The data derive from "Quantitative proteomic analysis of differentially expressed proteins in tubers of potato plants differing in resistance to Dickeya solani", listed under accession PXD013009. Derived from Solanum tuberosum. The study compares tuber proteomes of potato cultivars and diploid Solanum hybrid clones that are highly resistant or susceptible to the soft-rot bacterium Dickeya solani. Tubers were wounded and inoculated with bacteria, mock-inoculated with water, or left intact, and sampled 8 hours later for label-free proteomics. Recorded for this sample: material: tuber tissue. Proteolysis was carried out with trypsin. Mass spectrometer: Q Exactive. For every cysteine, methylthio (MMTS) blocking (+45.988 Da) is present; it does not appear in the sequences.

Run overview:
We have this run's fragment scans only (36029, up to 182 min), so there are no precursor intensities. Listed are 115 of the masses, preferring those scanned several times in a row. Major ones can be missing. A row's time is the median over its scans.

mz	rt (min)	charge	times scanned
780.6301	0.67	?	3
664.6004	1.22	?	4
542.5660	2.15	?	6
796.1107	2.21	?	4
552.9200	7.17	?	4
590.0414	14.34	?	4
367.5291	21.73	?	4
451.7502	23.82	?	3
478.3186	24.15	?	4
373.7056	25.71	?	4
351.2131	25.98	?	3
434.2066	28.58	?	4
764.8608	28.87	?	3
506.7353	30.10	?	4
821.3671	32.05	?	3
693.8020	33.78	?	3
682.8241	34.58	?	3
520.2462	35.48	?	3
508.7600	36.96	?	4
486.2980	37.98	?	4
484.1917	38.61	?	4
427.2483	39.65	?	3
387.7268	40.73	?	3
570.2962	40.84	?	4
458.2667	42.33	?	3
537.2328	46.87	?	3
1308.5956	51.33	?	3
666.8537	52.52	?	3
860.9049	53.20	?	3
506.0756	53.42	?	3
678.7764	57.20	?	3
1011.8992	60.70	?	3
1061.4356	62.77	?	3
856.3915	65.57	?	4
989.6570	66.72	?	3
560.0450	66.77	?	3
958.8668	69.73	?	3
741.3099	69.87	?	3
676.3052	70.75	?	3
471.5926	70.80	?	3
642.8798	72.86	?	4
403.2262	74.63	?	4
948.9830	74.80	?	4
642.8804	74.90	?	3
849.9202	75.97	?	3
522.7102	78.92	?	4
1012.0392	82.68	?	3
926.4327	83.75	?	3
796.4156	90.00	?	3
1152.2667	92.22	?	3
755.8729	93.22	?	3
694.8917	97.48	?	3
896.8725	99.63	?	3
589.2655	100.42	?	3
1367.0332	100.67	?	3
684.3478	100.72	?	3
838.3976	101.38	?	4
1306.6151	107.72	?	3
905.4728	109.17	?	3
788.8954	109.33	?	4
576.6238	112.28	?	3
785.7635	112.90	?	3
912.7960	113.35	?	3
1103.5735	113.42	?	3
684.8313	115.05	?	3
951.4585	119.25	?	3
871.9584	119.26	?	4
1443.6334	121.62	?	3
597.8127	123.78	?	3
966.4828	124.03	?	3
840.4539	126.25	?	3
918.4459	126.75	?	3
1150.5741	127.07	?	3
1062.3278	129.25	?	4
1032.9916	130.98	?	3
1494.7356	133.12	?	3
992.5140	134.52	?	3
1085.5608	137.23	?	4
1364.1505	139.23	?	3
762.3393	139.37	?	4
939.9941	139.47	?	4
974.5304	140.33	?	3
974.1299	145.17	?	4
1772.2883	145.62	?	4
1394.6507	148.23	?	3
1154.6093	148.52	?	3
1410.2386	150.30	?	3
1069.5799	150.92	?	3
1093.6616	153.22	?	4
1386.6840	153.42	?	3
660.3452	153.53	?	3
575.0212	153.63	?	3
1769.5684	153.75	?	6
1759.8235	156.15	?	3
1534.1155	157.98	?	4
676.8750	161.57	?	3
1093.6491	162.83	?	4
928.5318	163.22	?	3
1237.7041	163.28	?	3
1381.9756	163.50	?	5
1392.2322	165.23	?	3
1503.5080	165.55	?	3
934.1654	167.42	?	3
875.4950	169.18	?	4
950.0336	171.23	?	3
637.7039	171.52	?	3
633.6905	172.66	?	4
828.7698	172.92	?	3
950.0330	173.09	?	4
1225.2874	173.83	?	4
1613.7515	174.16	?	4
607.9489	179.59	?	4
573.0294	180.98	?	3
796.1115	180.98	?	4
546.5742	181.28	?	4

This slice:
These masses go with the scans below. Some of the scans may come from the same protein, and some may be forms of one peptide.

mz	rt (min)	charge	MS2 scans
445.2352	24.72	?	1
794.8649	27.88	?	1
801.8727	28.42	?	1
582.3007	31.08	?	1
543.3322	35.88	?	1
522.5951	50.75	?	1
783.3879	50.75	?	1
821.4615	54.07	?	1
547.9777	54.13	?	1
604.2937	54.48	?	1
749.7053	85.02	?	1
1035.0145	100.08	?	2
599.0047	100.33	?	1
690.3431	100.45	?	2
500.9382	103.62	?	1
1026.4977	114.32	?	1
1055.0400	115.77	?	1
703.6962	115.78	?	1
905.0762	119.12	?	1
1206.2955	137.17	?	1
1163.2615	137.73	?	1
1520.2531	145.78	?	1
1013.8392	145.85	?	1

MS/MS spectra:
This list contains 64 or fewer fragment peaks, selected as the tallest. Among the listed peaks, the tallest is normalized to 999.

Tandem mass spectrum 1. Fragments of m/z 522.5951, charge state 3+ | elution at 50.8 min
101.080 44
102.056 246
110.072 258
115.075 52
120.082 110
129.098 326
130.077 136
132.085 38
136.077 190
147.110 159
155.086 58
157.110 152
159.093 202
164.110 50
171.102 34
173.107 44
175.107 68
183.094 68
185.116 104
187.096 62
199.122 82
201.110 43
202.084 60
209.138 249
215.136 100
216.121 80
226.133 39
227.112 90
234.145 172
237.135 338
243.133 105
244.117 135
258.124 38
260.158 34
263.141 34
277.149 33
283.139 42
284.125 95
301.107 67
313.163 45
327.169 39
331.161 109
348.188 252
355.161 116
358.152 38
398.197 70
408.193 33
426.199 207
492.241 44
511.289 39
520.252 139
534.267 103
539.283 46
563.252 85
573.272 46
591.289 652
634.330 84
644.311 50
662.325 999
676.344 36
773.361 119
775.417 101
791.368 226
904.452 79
Peak identities: y(2) (234.15) | y(3) (348.19) | y(4) (534.27) | y(7) (791.37) | b(2) (237.14) | b(5) (520.25) | b(6) (591.29) | b(7) (662.33) | b(8) (775.42) | b(9) (904.45) | y(3)-NH3 (331.16) | y(7)-H2O (773.36) | b(6)-H2O (573.27) | b(7)-H2O (644.31) | a(2) (209.14) | a(7) (634.33) | internal NS (202.08) | internal LE (243.13) | internal PEG (284.13) | internal PEGA (355.16) | internal GWN (358.15) | internal PEGAA (426.20) | internal PEGAAL (539.28) | imm E (102.06) | imm H (110.07) | imm W (159.09)
Best candidate: HVPEGAALEAGWNSK
Estimated confidence: near certain, 99%
Protein: transketolase (KY290_025467, A0ABQ7UVS4)

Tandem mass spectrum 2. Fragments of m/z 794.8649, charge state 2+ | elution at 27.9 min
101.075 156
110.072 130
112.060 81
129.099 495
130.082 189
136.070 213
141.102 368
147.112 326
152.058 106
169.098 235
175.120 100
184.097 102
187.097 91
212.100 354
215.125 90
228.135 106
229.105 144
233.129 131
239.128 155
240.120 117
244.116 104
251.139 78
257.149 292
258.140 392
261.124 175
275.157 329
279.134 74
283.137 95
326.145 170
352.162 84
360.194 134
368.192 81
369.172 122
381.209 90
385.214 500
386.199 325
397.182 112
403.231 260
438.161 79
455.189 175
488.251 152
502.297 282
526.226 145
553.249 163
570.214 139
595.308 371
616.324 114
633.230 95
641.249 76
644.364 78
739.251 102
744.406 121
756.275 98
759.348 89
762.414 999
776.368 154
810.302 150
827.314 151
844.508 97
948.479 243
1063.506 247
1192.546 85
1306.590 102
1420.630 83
Peak identities: y(1) (147.11) | y(3) (403.23) | y(4) (502.30) | y(6) (762.41) | y(8) (948.48) | y(9) (1063.51) | y(10) (1192.55) | y(11) (1306.59) | y(12) (1420.63) | y(13)^2 (759.35) | b(2) (169.10) | b(3) (283.14) | b(4) (397.18) | b(5) (526.23) | b(6) (641.25) | b(8) (827.31) | y(2)-NH3 (258.14) | y(3)-NH3 (386.20) | a(2) (141.10) | internal VQ (228.14) | internal PY-CO (233.13) | internal PY (261.12) | internal PNN (326.15) | internal PYV (360.19) | internal PNNE (455.19) | internal PYVQ (488.25) | internal PNNED (570.21)
Best candidate: APNNEDGEPYVQQK
Estimated confidence: near certain, 99%
Protein: a variant or close relative of Apyrase (RROP1, P80595)

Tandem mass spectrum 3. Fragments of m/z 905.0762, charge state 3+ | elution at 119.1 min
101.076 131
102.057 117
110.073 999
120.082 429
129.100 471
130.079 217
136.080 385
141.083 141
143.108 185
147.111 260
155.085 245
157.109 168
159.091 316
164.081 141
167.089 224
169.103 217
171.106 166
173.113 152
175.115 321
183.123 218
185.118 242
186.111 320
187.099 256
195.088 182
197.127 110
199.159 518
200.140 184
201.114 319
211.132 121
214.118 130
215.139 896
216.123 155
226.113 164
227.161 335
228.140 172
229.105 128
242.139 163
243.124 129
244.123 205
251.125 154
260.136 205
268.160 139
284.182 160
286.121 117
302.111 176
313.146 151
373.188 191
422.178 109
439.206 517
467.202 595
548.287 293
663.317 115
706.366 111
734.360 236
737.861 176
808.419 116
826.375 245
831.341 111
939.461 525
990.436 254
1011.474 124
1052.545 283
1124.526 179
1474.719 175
Peak identities: y(4) (548.29) | y(5) (663.32) | y(6) (826.38) | y(7) (939.46) | y(8) (1052.55) | y(12) (1474.72) | y(12)^2 (737.86) | y(17)^2 (990.44) | b(5) (467.20) | b(8) (734.36) | b(17)^2 (831.34) | y(1)-H2O (157.11) | a(5) (439.21) | a(8) (706.37) | internal PMG (286.12) | imm H (110.07)
Best candidate: ANSGHPGLPMGCAPMGHILYDEIMR
Estimated confidence: very likely, 90%
Protein: transketolase (KY290_025467, A0ABQ7UVS4)

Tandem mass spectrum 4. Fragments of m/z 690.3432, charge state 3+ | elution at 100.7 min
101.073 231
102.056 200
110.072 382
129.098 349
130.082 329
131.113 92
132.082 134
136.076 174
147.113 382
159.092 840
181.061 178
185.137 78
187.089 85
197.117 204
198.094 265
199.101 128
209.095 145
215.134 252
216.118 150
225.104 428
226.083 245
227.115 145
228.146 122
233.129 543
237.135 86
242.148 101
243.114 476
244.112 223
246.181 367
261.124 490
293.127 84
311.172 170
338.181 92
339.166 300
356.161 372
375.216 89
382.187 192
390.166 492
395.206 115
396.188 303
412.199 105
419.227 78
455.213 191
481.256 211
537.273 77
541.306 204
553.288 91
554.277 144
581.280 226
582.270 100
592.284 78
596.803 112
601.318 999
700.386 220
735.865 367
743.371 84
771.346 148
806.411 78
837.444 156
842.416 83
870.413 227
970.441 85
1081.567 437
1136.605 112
Peak identities: y(1) (147.11) | y(2) (246.18) | y(5) (601.32) | y(6) (700.39) | y(7) (837.44) | y(7)^2 (419.23) | y(9) (1081.57) | y(12)^2 (735.87) | y(10)-H2O^2 (596.80) | b(2)-NH3 (226.08) | b(3)-H2O (338.18) | b(3)-NH3 (339.17) | b(4)-H2O (395.21) | b(4)-NH3 (396.19) | b(5)-H2O (581.28) | b(5)-NH3 (582.27) | b(8)-H2O (970.44) | a(1) (101.07) | internal PY-CO (233.13) | internal HV (237.14) | internal PY (261.12) | internal PFH (382.19) | internal PYE (390.17) | internal VPEE (455.21) | internal PFHV (481.26) | internal PYEPFH (771.35) | imm E (102.06) | imm H (110.07) | imm Y (136.08) | imm W (159.09)
Best candidate: QNLGWPYEPFHVPEEVK
Estimated confidence: very likely, 90%
Protein: transketolase (KY290_025467, A0ABQ7UVS4)

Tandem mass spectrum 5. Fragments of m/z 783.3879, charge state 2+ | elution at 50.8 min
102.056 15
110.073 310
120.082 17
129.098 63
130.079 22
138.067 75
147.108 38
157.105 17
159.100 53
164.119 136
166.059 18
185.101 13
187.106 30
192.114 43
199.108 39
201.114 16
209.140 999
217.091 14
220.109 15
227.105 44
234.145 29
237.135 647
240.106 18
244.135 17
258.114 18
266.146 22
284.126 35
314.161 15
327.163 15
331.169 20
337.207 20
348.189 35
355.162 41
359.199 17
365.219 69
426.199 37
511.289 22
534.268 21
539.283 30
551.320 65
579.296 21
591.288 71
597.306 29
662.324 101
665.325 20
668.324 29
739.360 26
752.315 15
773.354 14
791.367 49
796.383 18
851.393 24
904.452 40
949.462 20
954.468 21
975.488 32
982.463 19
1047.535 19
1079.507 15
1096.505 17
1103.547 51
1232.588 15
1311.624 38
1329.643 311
The same neutral mass as scan 1, at another charge and at about the same time. Shared peaks include that scan's b(2), b(6), b(7), b(9), y(2), y(3), y(4) and y(7).
Peak identities: y(2) (234.15) | y(3) (348.19) | y(4) (534.27) | y(7) (791.37) | y(11) (1103.55) | y(12) (1232.59) | y(13) (1329.64) | y(13)^2 (665.33) | b(2) (237.14) | b(6) (591.29) | b(7) (662.32) | b(9) (904.45) | b(10) (975.49) | y(7)-H2O (773.35) | y(13)-H2O (1311.62) | a(2) (209.14) | internal PEG (284.13) | internal PEGA (355.16) | internal PEGAA (426.20) | internal PEGAAL (539.28) | imm E (102.06) | imm H (110.07)
Best candidate: HVPEGAALEAGWNSK
Estimated confidence: near certain, 99%
Protein: transketolase (KY290_025467, A0ABQ7UVS4)

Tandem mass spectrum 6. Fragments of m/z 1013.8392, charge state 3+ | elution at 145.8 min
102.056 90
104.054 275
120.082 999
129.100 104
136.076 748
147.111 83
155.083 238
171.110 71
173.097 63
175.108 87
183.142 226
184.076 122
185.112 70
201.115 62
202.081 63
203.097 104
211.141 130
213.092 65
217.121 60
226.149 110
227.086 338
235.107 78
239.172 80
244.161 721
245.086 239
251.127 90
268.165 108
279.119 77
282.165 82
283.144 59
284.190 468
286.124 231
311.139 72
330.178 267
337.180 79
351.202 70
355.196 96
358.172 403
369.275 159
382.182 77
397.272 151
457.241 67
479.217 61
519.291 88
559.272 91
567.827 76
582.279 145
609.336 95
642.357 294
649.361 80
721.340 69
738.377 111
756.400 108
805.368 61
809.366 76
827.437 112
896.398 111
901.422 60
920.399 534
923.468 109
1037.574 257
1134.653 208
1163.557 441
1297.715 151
Peak identities: y(1) (147.11) | y(2) (244.16) | y(5) (559.27) | y(7) (809.37) | y(8) (896.40) | y(11) (1163.56) | y(11)^2 (582.28) | b(2) (171.11) | b(11) (1134.65) | b(12) (1297.72) | internal PIG (268.17) | internal PGLS (355.20) | internal PIGNNI (609.34) | imm E (102.06) | imm M (104.05) | imm F (120.08) | imm Y (136.08)
Best candidate: LGLLPIGNNIEYFMATEPGLSSYAEDPK
Estimated confidence: very likely, 90%
Protein: Apyrase (RROP1, P80595)

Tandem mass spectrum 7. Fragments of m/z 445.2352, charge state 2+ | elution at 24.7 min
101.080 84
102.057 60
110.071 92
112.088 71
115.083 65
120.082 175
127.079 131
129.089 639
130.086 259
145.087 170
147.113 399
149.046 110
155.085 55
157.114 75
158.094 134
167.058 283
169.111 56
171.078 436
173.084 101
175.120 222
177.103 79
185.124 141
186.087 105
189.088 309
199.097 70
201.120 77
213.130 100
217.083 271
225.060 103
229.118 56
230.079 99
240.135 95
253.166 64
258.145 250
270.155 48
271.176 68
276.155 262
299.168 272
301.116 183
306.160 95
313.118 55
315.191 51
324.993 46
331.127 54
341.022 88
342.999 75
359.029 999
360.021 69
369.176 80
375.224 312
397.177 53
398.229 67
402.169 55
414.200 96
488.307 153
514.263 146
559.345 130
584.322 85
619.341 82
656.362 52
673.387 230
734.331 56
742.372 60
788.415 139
Peak identities: y(1) (147.11) | y(2) (276.16) | y(3) (375.22) | y(4) (488.31) | y(5) (559.35) | y(6) (673.39) | y(7) (788.42) | b(2) (217.08) | b(3) (331.13) | y(1)-NH3 (130.09) | y(2)-H2O (258.15) | y(6)-NH3 (656.36) | b(3)-H2O (313.12) | a(2) (189.09) | internal DNA (301.12) | internal DNAL (414.20)
Best candidate: TDNALVEK
Estimated confidence: near certain, 99%
Protein: transketolase (KY290_025467, A0ABQ7UVS4)

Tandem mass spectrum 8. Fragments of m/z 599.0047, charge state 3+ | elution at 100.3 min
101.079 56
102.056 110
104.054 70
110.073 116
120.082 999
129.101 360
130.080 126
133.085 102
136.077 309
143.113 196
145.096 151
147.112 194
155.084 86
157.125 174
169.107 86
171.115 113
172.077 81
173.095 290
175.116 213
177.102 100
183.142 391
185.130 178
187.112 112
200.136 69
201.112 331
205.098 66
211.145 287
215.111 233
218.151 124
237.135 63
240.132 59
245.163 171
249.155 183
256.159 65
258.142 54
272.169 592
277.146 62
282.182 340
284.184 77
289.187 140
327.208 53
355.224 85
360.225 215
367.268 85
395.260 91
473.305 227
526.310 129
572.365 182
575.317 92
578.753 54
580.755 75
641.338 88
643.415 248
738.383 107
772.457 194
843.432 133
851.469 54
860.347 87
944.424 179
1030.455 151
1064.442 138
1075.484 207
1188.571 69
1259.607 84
Peak identities: y(1) (147.11) | y(2) (218.15) | y(3) (289.19) | y(3)^2 (145.10) | y(4) (360.23) | y(5) (473.31) | y(7) (643.42) | y(8) (772.46) | b(6) (738.38) | b(7) (851.47) | y(1)-H2O (129.10) | imm E (102.06) | imm F (120.08) | imm Y (136.08)
Best candidate: IYKEFGITAEAVIAAAK
Estimated confidence: near certain, 99%
Protein: transketolase (KY290_025467, A0ABQ7UVS4)

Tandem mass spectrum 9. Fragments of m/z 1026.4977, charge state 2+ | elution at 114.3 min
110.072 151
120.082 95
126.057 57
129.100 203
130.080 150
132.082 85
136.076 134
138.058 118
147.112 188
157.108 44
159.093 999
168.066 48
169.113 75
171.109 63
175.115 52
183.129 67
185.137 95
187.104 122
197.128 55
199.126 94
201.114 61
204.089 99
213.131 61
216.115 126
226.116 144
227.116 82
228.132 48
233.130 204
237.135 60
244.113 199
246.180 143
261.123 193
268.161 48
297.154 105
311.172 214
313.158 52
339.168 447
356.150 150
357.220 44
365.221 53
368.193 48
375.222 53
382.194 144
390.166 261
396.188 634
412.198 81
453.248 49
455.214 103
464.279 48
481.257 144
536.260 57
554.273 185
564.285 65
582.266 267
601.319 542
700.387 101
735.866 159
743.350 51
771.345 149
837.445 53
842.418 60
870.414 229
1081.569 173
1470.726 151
Relative to scan 4, this peptide measures about 17.03 Da lighter. Recurring here: scan 4's y(1), y(2), y(5), y(6), y(7), y(9) and y(12)^2.
Peak identities: y(1) (147.11) | y(2) (246.18) | y(3) (375.22) | y(5) (601.32) | y(6) (700.39) | y(7) (837.45) | y(9) (1081.57) | y(12) (1470.73) | y(12)^2 (735.87) | b(3) (339.17) | b(4) (396.19) | b(5) (582.27) | a(3) (311.17) | a(4) (368.19) | a(5) (554.27) | internal VP (197.13) | internal NL (228.13) | internal PY-CO (233.13) | internal HV (237.14) | internal PY (261.12) | internal PYE (390.17) | internal VPEE (455.21) | internal PFHV (481.26) | internal PYEPFH (771.35) | imm H (110.07) | imm F (120.08) | imm Y (136.08) | imm W (159.09)
Best candidate: [Gln->pyro-Glu]-QNLGWPYEPFHVPEEVK
Estimated confidence: near certain, 99%
Protein: transketolase (KY290_025467, A0ABQ7UVS4)

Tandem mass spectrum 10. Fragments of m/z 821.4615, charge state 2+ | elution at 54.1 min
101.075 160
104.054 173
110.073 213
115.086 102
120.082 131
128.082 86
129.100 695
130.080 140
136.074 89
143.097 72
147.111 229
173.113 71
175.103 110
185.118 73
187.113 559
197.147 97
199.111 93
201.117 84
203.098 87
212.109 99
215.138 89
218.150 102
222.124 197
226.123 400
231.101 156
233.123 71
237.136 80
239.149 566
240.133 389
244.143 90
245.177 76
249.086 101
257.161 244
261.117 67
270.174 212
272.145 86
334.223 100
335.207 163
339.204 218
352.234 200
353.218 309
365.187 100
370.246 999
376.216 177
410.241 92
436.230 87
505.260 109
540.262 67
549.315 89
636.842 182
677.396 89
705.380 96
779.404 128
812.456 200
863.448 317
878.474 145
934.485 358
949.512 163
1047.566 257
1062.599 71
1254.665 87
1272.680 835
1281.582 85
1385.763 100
Peak identities: y(1) (147.11) | y(2) (218.15) | y(4) (376.22) | y(5) (505.26) | y(7) (705.38) | y(9) (863.45) | y(10) (934.49) | y(11) (1047.57) | y(13) (1272.68) | y(13)^2 (636.84) | y(14) (1385.76) | b(2) (257.16) | b(3) (370.25) | y(13)-H2O (1254.67) | b(2)-H2O (239.15) | b(2)-NH3 (240.13) | b(3)-H2O (352.23) | b(3)-NH3 (353.22) | b(8)-NH3^2 (410.24) | p-H2O^2 (812.46) | internal LPQ (339.20)
Best candidate: QKLPQLAGTSIEGTAK
Estimated confidence: near certain, 99%
Protein: transketolase (KY290_025467, A0ABQ7UVS4)

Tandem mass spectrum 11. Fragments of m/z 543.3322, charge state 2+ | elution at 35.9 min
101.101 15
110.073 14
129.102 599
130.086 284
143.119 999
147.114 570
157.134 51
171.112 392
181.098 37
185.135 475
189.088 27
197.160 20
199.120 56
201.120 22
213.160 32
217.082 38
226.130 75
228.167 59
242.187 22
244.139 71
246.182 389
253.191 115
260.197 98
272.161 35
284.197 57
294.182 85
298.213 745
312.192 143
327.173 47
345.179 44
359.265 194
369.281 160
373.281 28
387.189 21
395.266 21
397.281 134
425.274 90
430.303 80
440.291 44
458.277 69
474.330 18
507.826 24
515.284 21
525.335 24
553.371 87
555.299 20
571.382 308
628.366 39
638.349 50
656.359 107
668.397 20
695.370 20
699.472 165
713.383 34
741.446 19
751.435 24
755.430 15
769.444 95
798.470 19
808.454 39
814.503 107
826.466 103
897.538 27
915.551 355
Peak identities: y(1) (147.11) | y(2) (260.20) | y(3) (373.28) | y(4) (474.33) | y(5) (571.38) | y(6) (699.47) | y(7) (814.50) | y(8) (915.55) | y(8)^2 (458.28) | b(2) (171.11) | b(3) (272.16) | b(4) (387.19) | b(5) (515.28) | b(7) (713.38) | b(8) (826.47) | y(1)-H2O (129.10) | y(1)-NH3 (130.09) | y(2)-H2O (242.19) | y(5)-H2O (553.37) | y(8)-H2O (897.54) | b(7)-H2O (695.37) | b(8)-H2O (808.45) | a(2) (143.12) | a(8) (798.47) | internal TD-CO (189.09) | internal TD (217.08) | internal PTL-H2O (294.18) | internal PTL (312.19) | internal TDK (345.18) | internal PTLI (425.27)
Best candidate: AVTDKPTLIK
Estimated confidence: near certain, 99%
Protein: transketolase (KY290_025467, A0ABQ7UVS4)

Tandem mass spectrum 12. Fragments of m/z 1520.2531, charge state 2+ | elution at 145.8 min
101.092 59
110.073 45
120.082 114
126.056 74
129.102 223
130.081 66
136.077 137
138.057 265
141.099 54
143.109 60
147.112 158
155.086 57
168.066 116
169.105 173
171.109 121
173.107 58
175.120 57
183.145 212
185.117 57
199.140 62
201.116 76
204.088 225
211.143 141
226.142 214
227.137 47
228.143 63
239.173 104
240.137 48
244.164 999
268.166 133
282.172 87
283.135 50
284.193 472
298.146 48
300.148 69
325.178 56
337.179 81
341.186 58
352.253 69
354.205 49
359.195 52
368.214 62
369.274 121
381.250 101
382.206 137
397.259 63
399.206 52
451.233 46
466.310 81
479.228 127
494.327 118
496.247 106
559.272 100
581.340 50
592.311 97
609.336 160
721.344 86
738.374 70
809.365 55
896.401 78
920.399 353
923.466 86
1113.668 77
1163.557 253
The same neutral mass as scan 6, at another charge and at about the same time. Recurring here: scan 6's y(1), y(2), y(5), y(7), y(8) and y(11).
Peak identities: y(1) (147.11) | y(2) (244.16) | y(3) (359.20) | y(5) (559.27) | y(7) (809.37) | y(8) (896.40) | y(11) (1163.56) | b(3) (284.19) | b(5) (494.33) | y(1)-H2O (129.10) | y(2)-NH3 (227.14) | y(3)-H2O (341.19) | internal PIG (268.17) | internal GLLP (381.25) | internal PIGN (382.21) | internal PIGNN (496.25) | internal PIGNNI (609.34) | imm F (120.08) | imm Y (136.08)
Best candidate: LGLLPIGNNIEYFMATEPGLSSYAEDPK
Estimated confidence: very likely, 90%
Protein: Apyrase (RROP1, P80595)

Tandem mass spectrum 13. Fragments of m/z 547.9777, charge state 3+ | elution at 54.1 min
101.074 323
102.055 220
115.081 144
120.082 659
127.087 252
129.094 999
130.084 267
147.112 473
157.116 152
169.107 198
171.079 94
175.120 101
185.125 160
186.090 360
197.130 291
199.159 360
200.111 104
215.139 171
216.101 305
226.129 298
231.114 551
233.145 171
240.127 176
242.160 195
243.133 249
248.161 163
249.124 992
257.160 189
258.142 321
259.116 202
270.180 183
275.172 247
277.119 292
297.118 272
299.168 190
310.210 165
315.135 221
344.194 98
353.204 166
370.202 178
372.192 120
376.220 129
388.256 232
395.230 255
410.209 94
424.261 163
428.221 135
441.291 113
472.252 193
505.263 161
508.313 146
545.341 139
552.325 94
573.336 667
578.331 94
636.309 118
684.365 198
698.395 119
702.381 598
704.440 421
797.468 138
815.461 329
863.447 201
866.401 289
Same neutral mass as scan 10, at another charge and at about the same time. Shared peaks include scan 10's b(2), y(1), y(4), y(5) and y(9).
Peak identities: y(1) (147.11) | y(4) (376.22) | y(5) (505.26) | y(9) (863.45) | b(2) (257.16) | y(1)-NH3 (130.08) | b(5)-NH3 (578.33) | imm E (102.06)
Best candidate: QKLPQLAGTSIEGTAK
Estimated confidence: very likely, 90%
Protein: transketolase (KY290_025467, A0ABQ7UVS4)

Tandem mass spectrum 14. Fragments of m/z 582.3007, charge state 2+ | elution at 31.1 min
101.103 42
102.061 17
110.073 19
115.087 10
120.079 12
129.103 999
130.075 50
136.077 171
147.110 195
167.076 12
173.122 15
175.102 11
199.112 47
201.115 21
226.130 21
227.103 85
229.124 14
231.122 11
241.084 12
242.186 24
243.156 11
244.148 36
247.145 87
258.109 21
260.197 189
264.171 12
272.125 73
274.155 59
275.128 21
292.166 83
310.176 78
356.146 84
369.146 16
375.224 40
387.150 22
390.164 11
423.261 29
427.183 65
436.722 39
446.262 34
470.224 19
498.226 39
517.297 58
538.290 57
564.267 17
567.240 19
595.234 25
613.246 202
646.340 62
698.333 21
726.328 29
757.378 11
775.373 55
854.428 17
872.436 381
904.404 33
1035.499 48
Peak identities: y(2) (260.20) | y(3) (375.22) | y(4) (446.26) | y(5) (517.30) | y(6) (646.34) | y(8) (872.44) | y(8)^2 (436.72) | y(9) (1035.50) | b(2) (292.17) | b(8) (904.40) | y(1)-H2O (129.10) | y(2)-H2O (242.19) | y(7)-H2O (757.38) | y(8)-H2O (854.43) | b(2)-H2O (274.16) | a(2) (264.17) | internal AAD (258.11) | internal EAA (272.13) | internal PEE (356.15) | internal EAAD (387.15) | internal YPE (390.16) | internal PEEA (427.18) | internal PEEAAD (613.25) | imm Y (136.08)
Best candidate: KYPEEAADLK
Estimated confidence: near certain, 99%
Protein: transketolase (KY290_025467, A0ABQ7UVS4)

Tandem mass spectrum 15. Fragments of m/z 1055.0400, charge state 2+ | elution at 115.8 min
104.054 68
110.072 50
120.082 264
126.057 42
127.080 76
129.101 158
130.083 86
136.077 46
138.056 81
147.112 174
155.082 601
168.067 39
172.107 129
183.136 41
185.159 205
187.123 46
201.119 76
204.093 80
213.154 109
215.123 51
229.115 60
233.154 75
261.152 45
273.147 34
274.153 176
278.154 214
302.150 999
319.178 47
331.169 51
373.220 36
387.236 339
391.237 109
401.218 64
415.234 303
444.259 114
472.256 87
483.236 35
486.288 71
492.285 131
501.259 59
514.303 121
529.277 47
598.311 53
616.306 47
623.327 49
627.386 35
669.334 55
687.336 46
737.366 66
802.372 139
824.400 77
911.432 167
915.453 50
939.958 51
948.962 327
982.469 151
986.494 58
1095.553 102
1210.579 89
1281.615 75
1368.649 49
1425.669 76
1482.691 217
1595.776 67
Peak identities: y(1) (147.11) | y(2) (278.15) | y(3) (391.24) | y(4) (492.29) | y(5) (623.33) | y(6) (737.37) | y(7) (824.40) | y(8) (911.43) | y(9) (982.47) | y(10) (1095.55) | y(11) (1210.58) | y(12) (1281.62) | y(13) (1368.65) | y(14) (1425.67) | y(15) (1482.69) | y(16) (1595.78) | y(19)^2 (948.96) | b(5) (514.30) | b(6) (627.39) | y(1)-H2O (129.10) | y(19)-H2O^2 (939.96) | internal PGF (302.15) | internal LPGF (415.23) | internal PGFLG (472.26) | internal PGFLGG (529.28) | imm M (104.05) | imm F (120.08)
Best candidate: VLPGFLGGSADLASSNMTLMK
Estimated confidence: near certain, 99%
Protein: transketolase (KY290_025467, A0ABQ7UVS4)

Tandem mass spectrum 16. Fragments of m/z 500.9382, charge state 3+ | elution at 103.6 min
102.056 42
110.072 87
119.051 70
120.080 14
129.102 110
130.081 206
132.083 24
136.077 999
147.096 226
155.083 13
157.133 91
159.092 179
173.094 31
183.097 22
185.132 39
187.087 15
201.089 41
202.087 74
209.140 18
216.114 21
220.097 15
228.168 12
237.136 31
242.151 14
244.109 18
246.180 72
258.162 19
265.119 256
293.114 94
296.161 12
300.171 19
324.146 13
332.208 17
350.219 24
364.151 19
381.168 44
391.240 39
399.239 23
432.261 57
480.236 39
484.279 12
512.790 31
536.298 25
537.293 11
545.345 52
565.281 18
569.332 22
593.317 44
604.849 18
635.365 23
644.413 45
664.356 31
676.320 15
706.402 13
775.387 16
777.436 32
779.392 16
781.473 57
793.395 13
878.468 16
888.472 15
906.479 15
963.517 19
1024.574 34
Peak identities: y(2) (246.18) | y(3) (432.26) | y(4) (545.35) | y(5) (644.41) | y(6) (781.47) | y(6)^2 (391.24) | y(7)^2 (484.28) | y(8) (1024.57) | y(8)^2 (512.79) | y(9)^2 (569.33) | y(10)^2 (604.85) | b(2) (293.11) | b(3) (364.15) | y(1)-H2O (129.10) | a(2) (265.12) | internal EA-CO (173.09) | internal EA (201.09) | internal HV-CO (209.14) | internal GW-CO (216.11) | internal HV (237.14) | internal ALG (242.15) | internal GW (244.11) | internal IW (300.17) | internal WH (324.15) | internal HVI (350.22) | internal GWH (381.17) | internal VIW (399.24) | internal GWHV (480.24) | internal WHVI (536.30) | imm E (102.06) | imm H (110.07) | imm Y (136.08) | imm W (159.09)
Best candidate: YEALGWHVIWVK
Estimated confidence: near certain, 99%
Protein: transketolase (KY290_025467, A0ABQ7UVS4)

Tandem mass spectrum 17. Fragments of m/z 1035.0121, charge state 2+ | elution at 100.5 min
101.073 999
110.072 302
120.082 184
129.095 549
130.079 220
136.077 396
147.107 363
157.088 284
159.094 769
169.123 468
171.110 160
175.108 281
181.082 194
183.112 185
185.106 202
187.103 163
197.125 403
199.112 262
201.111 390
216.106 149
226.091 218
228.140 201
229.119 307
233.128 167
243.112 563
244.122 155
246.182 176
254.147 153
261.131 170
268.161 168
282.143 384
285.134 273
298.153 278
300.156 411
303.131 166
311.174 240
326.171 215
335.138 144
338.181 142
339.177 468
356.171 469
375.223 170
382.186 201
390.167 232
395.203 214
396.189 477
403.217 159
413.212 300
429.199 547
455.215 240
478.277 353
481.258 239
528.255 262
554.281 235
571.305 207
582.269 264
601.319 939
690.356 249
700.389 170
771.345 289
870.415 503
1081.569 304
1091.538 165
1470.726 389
The same neutral mass as scan 4, in a different charge state and at about the same time. Recurring here: scan 4's y(2), y(5), y(6) and y(9).
Peak identities: y(2) (246.18) | y(3) (375.22) | y(5) (601.32) | y(6) (700.39) | y(9) (1081.57) | y(12) (1470.73) | b(2) (243.11) | b(4) (413.21) | b(3)-H2O (338.18) | b(4)-H2O (395.20) | b(4)-NH3 (396.19) | b(5)-NH3 (582.27) | a(1) (101.07) | internal VPE (326.17) | internal PFH (382.19) | internal PYE (390.17) | internal VPEE (455.22) | internal PFHV (481.26) | internal PYEPFH (771.35) | imm H (110.07) | imm F (120.08) | imm Y (136.08) | imm W (159.09)
Best candidate: QNLGWPYEPFHVPEEVK
Estimated confidence: near certain, 99%
Protein: transketolase (KY290_025467, A0ABQ7UVS4)

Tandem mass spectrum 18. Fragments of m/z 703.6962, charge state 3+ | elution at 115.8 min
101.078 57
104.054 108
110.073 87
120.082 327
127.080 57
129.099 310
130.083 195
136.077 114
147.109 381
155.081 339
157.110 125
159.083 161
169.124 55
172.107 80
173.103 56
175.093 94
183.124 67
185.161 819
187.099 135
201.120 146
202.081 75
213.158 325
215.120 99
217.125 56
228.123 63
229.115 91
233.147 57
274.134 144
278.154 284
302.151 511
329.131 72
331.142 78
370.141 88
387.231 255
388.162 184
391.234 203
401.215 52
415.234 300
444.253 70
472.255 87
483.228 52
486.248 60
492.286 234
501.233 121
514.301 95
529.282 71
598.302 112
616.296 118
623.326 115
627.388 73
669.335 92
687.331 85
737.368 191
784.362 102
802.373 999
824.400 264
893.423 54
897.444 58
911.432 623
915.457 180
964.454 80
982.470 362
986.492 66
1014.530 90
Same neutral mass as scan 15, in a different charge state and at about the same time. Recurring here: that scan's y(2), y(3), y(4), y(5), y(6), y(7), y(8) and y(9).
Peak identities: y(2) (278.15) | y(3) (391.23) | y(4) (492.29) | y(5) (623.33) | y(6) (737.37) | y(7) (824.40) | y(8) (911.43) | y(9) (982.47) | b(2) (213.16) | b(5) (514.30) | b(6) (627.39) | b(11) (1014.53) | y(8)-H2O (893.42) | y(9)-H2O (964.45) | y(9)-NH3^2 (483.23) | a(2) (185.16) | internal GGS (202.08) | internal PGF (302.15) | internal LPGF (415.23) | internal PGFLG (472.26) | imm M (104.05) | imm F (120.08)
Best candidate: VLPGFLGGSADLASSNMTLMK
Estimated confidence: near certain, 99%
Protein: transketolase (KY290_025467, A0ABQ7UVS4)

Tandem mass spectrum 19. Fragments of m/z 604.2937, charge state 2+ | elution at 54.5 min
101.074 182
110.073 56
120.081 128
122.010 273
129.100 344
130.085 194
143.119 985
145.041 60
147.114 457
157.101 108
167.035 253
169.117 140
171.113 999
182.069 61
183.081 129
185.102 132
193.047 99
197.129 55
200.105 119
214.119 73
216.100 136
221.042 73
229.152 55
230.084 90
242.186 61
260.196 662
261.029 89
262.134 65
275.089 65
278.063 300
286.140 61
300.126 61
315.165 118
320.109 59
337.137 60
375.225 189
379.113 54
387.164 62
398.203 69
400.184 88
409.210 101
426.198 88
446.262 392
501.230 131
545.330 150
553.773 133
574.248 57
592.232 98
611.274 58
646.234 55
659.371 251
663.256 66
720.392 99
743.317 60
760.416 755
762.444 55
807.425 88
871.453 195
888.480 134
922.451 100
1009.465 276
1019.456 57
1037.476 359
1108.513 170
Peak identities: y(1) (147.11) | y(2) (260.20) | y(3) (375.23) | y(4) (446.26) | y(5) (545.33) | y(6) (659.37) | y(7) (760.42) | y(8) (888.48) | y(9) (1037.48) | y(10) (1108.51) | b(2) (171.11) | b(3) (320.11) | b(6) (663.26) | y(1)-NH3 (130.09) | y(2)-H2O (242.19) | y(8)-NH3 (871.45) | y(9)-H2O (1019.46) | b(6)-NH3 (646.23) | a(2) (143.12) | internal AC-CO (193.05) | internal NV (214.12) | internal TN (216.10) | internal AC (221.04) | internal CQ (278.06) | internal VAD (286.14) | internal TNV (315.17) | internal CQT (379.11) | internal NVAD (400.18)
Best candidate: VACQTNVADIK
Estimated confidence: near certain, 99%
Protein: Apyrase (RROP1, P80595)

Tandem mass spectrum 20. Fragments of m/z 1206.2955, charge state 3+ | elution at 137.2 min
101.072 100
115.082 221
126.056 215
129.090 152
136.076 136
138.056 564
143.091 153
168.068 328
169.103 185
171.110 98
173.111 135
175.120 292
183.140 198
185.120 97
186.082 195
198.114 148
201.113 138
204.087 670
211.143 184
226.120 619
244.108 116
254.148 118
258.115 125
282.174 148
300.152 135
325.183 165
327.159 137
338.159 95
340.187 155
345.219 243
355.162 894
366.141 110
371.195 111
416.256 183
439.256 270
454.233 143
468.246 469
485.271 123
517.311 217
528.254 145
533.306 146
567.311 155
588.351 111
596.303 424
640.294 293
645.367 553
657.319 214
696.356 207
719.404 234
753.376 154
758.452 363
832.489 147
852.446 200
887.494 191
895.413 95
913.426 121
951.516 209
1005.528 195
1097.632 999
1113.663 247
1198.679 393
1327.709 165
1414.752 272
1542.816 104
Peak identities: y(1) (175.12) | y(5) (517.31) | y(6) (588.35) | y(7) (645.37) | y(8) (758.45) | y(9) (887.49) | y(11) (1097.63) | y(12) (1198.68) | y(13) (1327.71) | y(14) (1414.75) | y(15) (1542.82) | y(19)^2 (1005.53) | b(7) (657.32) | b(7)-NH3 (640.29) | internal LEP (340.19) | internal PQE (355.16) | internal QEL (371.20) | internal PLLD (439.26) | internal VPQE (454.23) | internal PQEL (468.25) | internal PLLDGA (567.31) | internal PQELQ (596.30) | imm Q (101.07)
Best candidate: AAANSLEPLLDGAEGVVPQELQSETPLELGATAGLR
Estimated confidence: very likely, 90%
Protein: Apyrase (RROP1, P80595)

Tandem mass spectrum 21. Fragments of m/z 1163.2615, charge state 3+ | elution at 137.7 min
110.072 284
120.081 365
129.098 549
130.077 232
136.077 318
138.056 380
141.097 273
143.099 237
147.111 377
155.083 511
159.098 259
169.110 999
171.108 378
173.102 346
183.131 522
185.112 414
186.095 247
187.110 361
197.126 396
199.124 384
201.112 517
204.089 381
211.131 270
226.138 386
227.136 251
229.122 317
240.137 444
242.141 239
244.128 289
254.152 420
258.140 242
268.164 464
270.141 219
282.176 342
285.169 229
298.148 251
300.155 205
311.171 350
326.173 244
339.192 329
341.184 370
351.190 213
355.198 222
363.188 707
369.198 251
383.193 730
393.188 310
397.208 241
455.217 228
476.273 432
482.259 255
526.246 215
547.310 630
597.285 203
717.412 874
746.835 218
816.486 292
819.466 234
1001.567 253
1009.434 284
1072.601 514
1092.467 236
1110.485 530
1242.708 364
Peak identities: y(1) (147.11) | y(3) (363.19) | y(4) (476.27) | y(5) (547.31) | y(7) (717.41) | y(8) (816.49) | y(10) (1001.57) | y(11) (1072.60) | y(13) (1242.71) | y(17)^2 (819.47) | b(4) (393.19) | b(9) (1009.43) | b(10) (1110.49) | b(14)^2 (746.84) | b(10)-H2O (1092.47) | internal PGV (254.15) | internal GPL (268.16) | internal TPGV (355.20) | internal PGVE (383.19) | internal PGVEV (482.26) | imm H (110.07) | imm F (120.08)
Best candidate: TPGHPENFETPGVEVTTGPLGQGIANAVGLALSEK
Estimated confidence: very likely, 90%
Protein: transketolase (KY290_025467, A0ABQ7UVS4)

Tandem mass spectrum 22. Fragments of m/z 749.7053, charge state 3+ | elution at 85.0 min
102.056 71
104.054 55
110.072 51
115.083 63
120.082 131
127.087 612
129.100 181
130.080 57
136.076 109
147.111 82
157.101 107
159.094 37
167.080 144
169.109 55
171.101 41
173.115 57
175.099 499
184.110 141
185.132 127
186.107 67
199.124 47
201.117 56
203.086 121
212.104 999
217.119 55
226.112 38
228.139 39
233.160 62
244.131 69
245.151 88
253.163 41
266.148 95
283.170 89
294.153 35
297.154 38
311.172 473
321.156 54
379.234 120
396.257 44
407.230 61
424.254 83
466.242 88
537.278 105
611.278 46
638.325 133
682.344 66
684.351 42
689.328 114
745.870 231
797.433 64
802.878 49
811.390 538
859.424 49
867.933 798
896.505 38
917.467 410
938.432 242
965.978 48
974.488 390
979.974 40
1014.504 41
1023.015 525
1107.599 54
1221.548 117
Peak identities: y(4) (466.24) | y(5) (537.28) | y(6) (638.33) | y(9) (938.43) | y(12) (1221.55) | y(12)^2 (611.28) | y(13)^2 (689.33) | y(14)^2 (745.87) | y(15)^2 (811.39) | y(16)^2 (867.93) | y(17)^2 (917.47) | y(18)^2 (974.49) | y(19)^2 (1023.02) | y(19)^3 (682.34) | b(2) (203.09) | y(2)-NH3 (321.16) | y(15)-NH3^2 (802.88) | y(16)-NH3^2 (859.42) | y(18)-NH3^2 (965.98) | y(19)-NH3^2 (1014.50) | internal PN-CO (184.11) | internal PN (212.10) | internal PNV (311.17) | internal PNVL (424.25) | imm E (102.06) | imm M (104.05) | imm Y (136.08)
Best candidate: AMPNVLMLRPADGNETAGAYR
Estimated confidence: near certain, 99%
Protein: transketolase (KY290_025467, A0ABQ7UVS4)

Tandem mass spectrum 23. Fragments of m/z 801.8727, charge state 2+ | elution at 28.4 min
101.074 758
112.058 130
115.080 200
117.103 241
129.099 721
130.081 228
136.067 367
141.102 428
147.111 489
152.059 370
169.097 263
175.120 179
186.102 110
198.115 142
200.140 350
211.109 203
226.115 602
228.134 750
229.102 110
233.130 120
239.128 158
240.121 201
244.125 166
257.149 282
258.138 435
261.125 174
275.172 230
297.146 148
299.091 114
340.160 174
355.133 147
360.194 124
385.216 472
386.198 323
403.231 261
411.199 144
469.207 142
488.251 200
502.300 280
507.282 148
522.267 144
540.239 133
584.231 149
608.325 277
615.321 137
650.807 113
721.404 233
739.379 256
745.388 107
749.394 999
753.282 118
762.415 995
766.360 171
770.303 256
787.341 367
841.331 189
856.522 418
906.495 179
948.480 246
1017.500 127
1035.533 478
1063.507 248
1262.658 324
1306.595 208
Peak identities: y(1) (147.11) | y(2) (275.17) | y(3) (403.23) | y(4) (502.30) | y(6) (762.42) | y(8) (948.48) | y(9) (1063.51) | y(11) (1306.60) | y(13)^2 (766.36) | b(2) (169.10) | b(4) (411.20) | b(5) (540.24) | b(8) (841.33) | y(6)-NH3 (745.39) | a(2) (141.10) | internal PQN (340.16) | internal PYV (360.19) | internal PQNE (469.21) | internal PYVQ (488.25) | internal PQNED (584.23)
Best candidate: APQNEDGEPYVQQK
Estimated confidence: near certain, 99%
Protein: Apyrase (RROP1, P80595)

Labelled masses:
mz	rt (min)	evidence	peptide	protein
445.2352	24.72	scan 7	TDNALVEK	transketolase (A0ABQ7UVS4)
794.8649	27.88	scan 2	APNNEDGEPYVQQK	a variant or close relative of RROP1
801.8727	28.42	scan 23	APQNEDGEPYVQQK	RROP1
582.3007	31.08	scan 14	KYPEEAADLK	transketolase (A0ABQ7UVS4)
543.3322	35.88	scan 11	AVTDKPTLIK	transketolase (A0ABQ7UVS4)
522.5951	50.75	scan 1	HVPEGAALEAGWNSK	transketolase (A0ABQ7UVS4)
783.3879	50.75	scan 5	HVPEGAALEAGWNSK	transketolase (A0ABQ7UVS4)
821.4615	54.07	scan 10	QKLPQLAGTSIEGTAK	transketolase (A0ABQ7UVS4)
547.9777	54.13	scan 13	QKLPQLAGTSIEGTAK	transketolase (A0ABQ7UVS4)
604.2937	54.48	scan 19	VACQTNVADIK	RROP1
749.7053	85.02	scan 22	AMPNVLMLRPADGNETAGAYR	transketolase (A0ABQ7UVS4)
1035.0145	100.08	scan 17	QNLGWPYEPFHVPEEVK	transketolase (A0ABQ7UVS4)
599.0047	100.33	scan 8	IYKEFGITAEAVIAAAK	transketolase (A0ABQ7UVS4)
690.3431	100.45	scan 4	QNLGWPYEPFHVPEEVK	transketolase (A0ABQ7UVS4)
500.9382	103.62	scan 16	YEALGWHVIWVK	transketolase (A0ABQ7UVS4)
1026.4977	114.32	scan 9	[Gln->pyro-Glu]-QNLGWPYEPFHVPEEVK	transketolase (A0ABQ7UVS4)
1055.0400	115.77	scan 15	VLPGFLGGSADLASSNMTLMK	transketolase (A0ABQ7UVS4)
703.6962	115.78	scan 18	VLPGFLGGSADLASSNMTLMK	transketolase (A0ABQ7UVS4)
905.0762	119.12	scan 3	ANSGHPGLPMGCAPMGHILYDEIMR	transketolase (A0ABQ7UVS4)
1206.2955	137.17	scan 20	AAANSLEPLLDGAEGVVPQELQSETPLELGATAGLR	RROP1
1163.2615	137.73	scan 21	TPGHPENFETPGVEVTTGPLGQGIANAVGLALSEK	transketolase (A0ABQ7UVS4)
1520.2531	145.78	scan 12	LGLLPIGNNIEYFMATEPGLSSYAEDPK	RROP1
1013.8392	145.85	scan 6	LGLLPIGNNIEYFMATEPGLSSYAEDPK	RROP1

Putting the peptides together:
- Scans 1, 3, 4, 5, 7, 8, 9, 10, 11, 13, 14, 15, 16, 17, 18, 21 and 22: 12 peptides of transketolase (KY290_025467, A0ABQ7UVS4). These scans cover residues 81-88, 104-128, 180-214, 288-299, 317-326, 359-375, 381-395, 402-411, 452-472, 567-587, 604-619 and 727-743 of its 746 residues.
- Scans 2, 6, 12, 19, 20 and 23: 5 peptides of Apyrase (RROP1, P80595) or of its close relatives.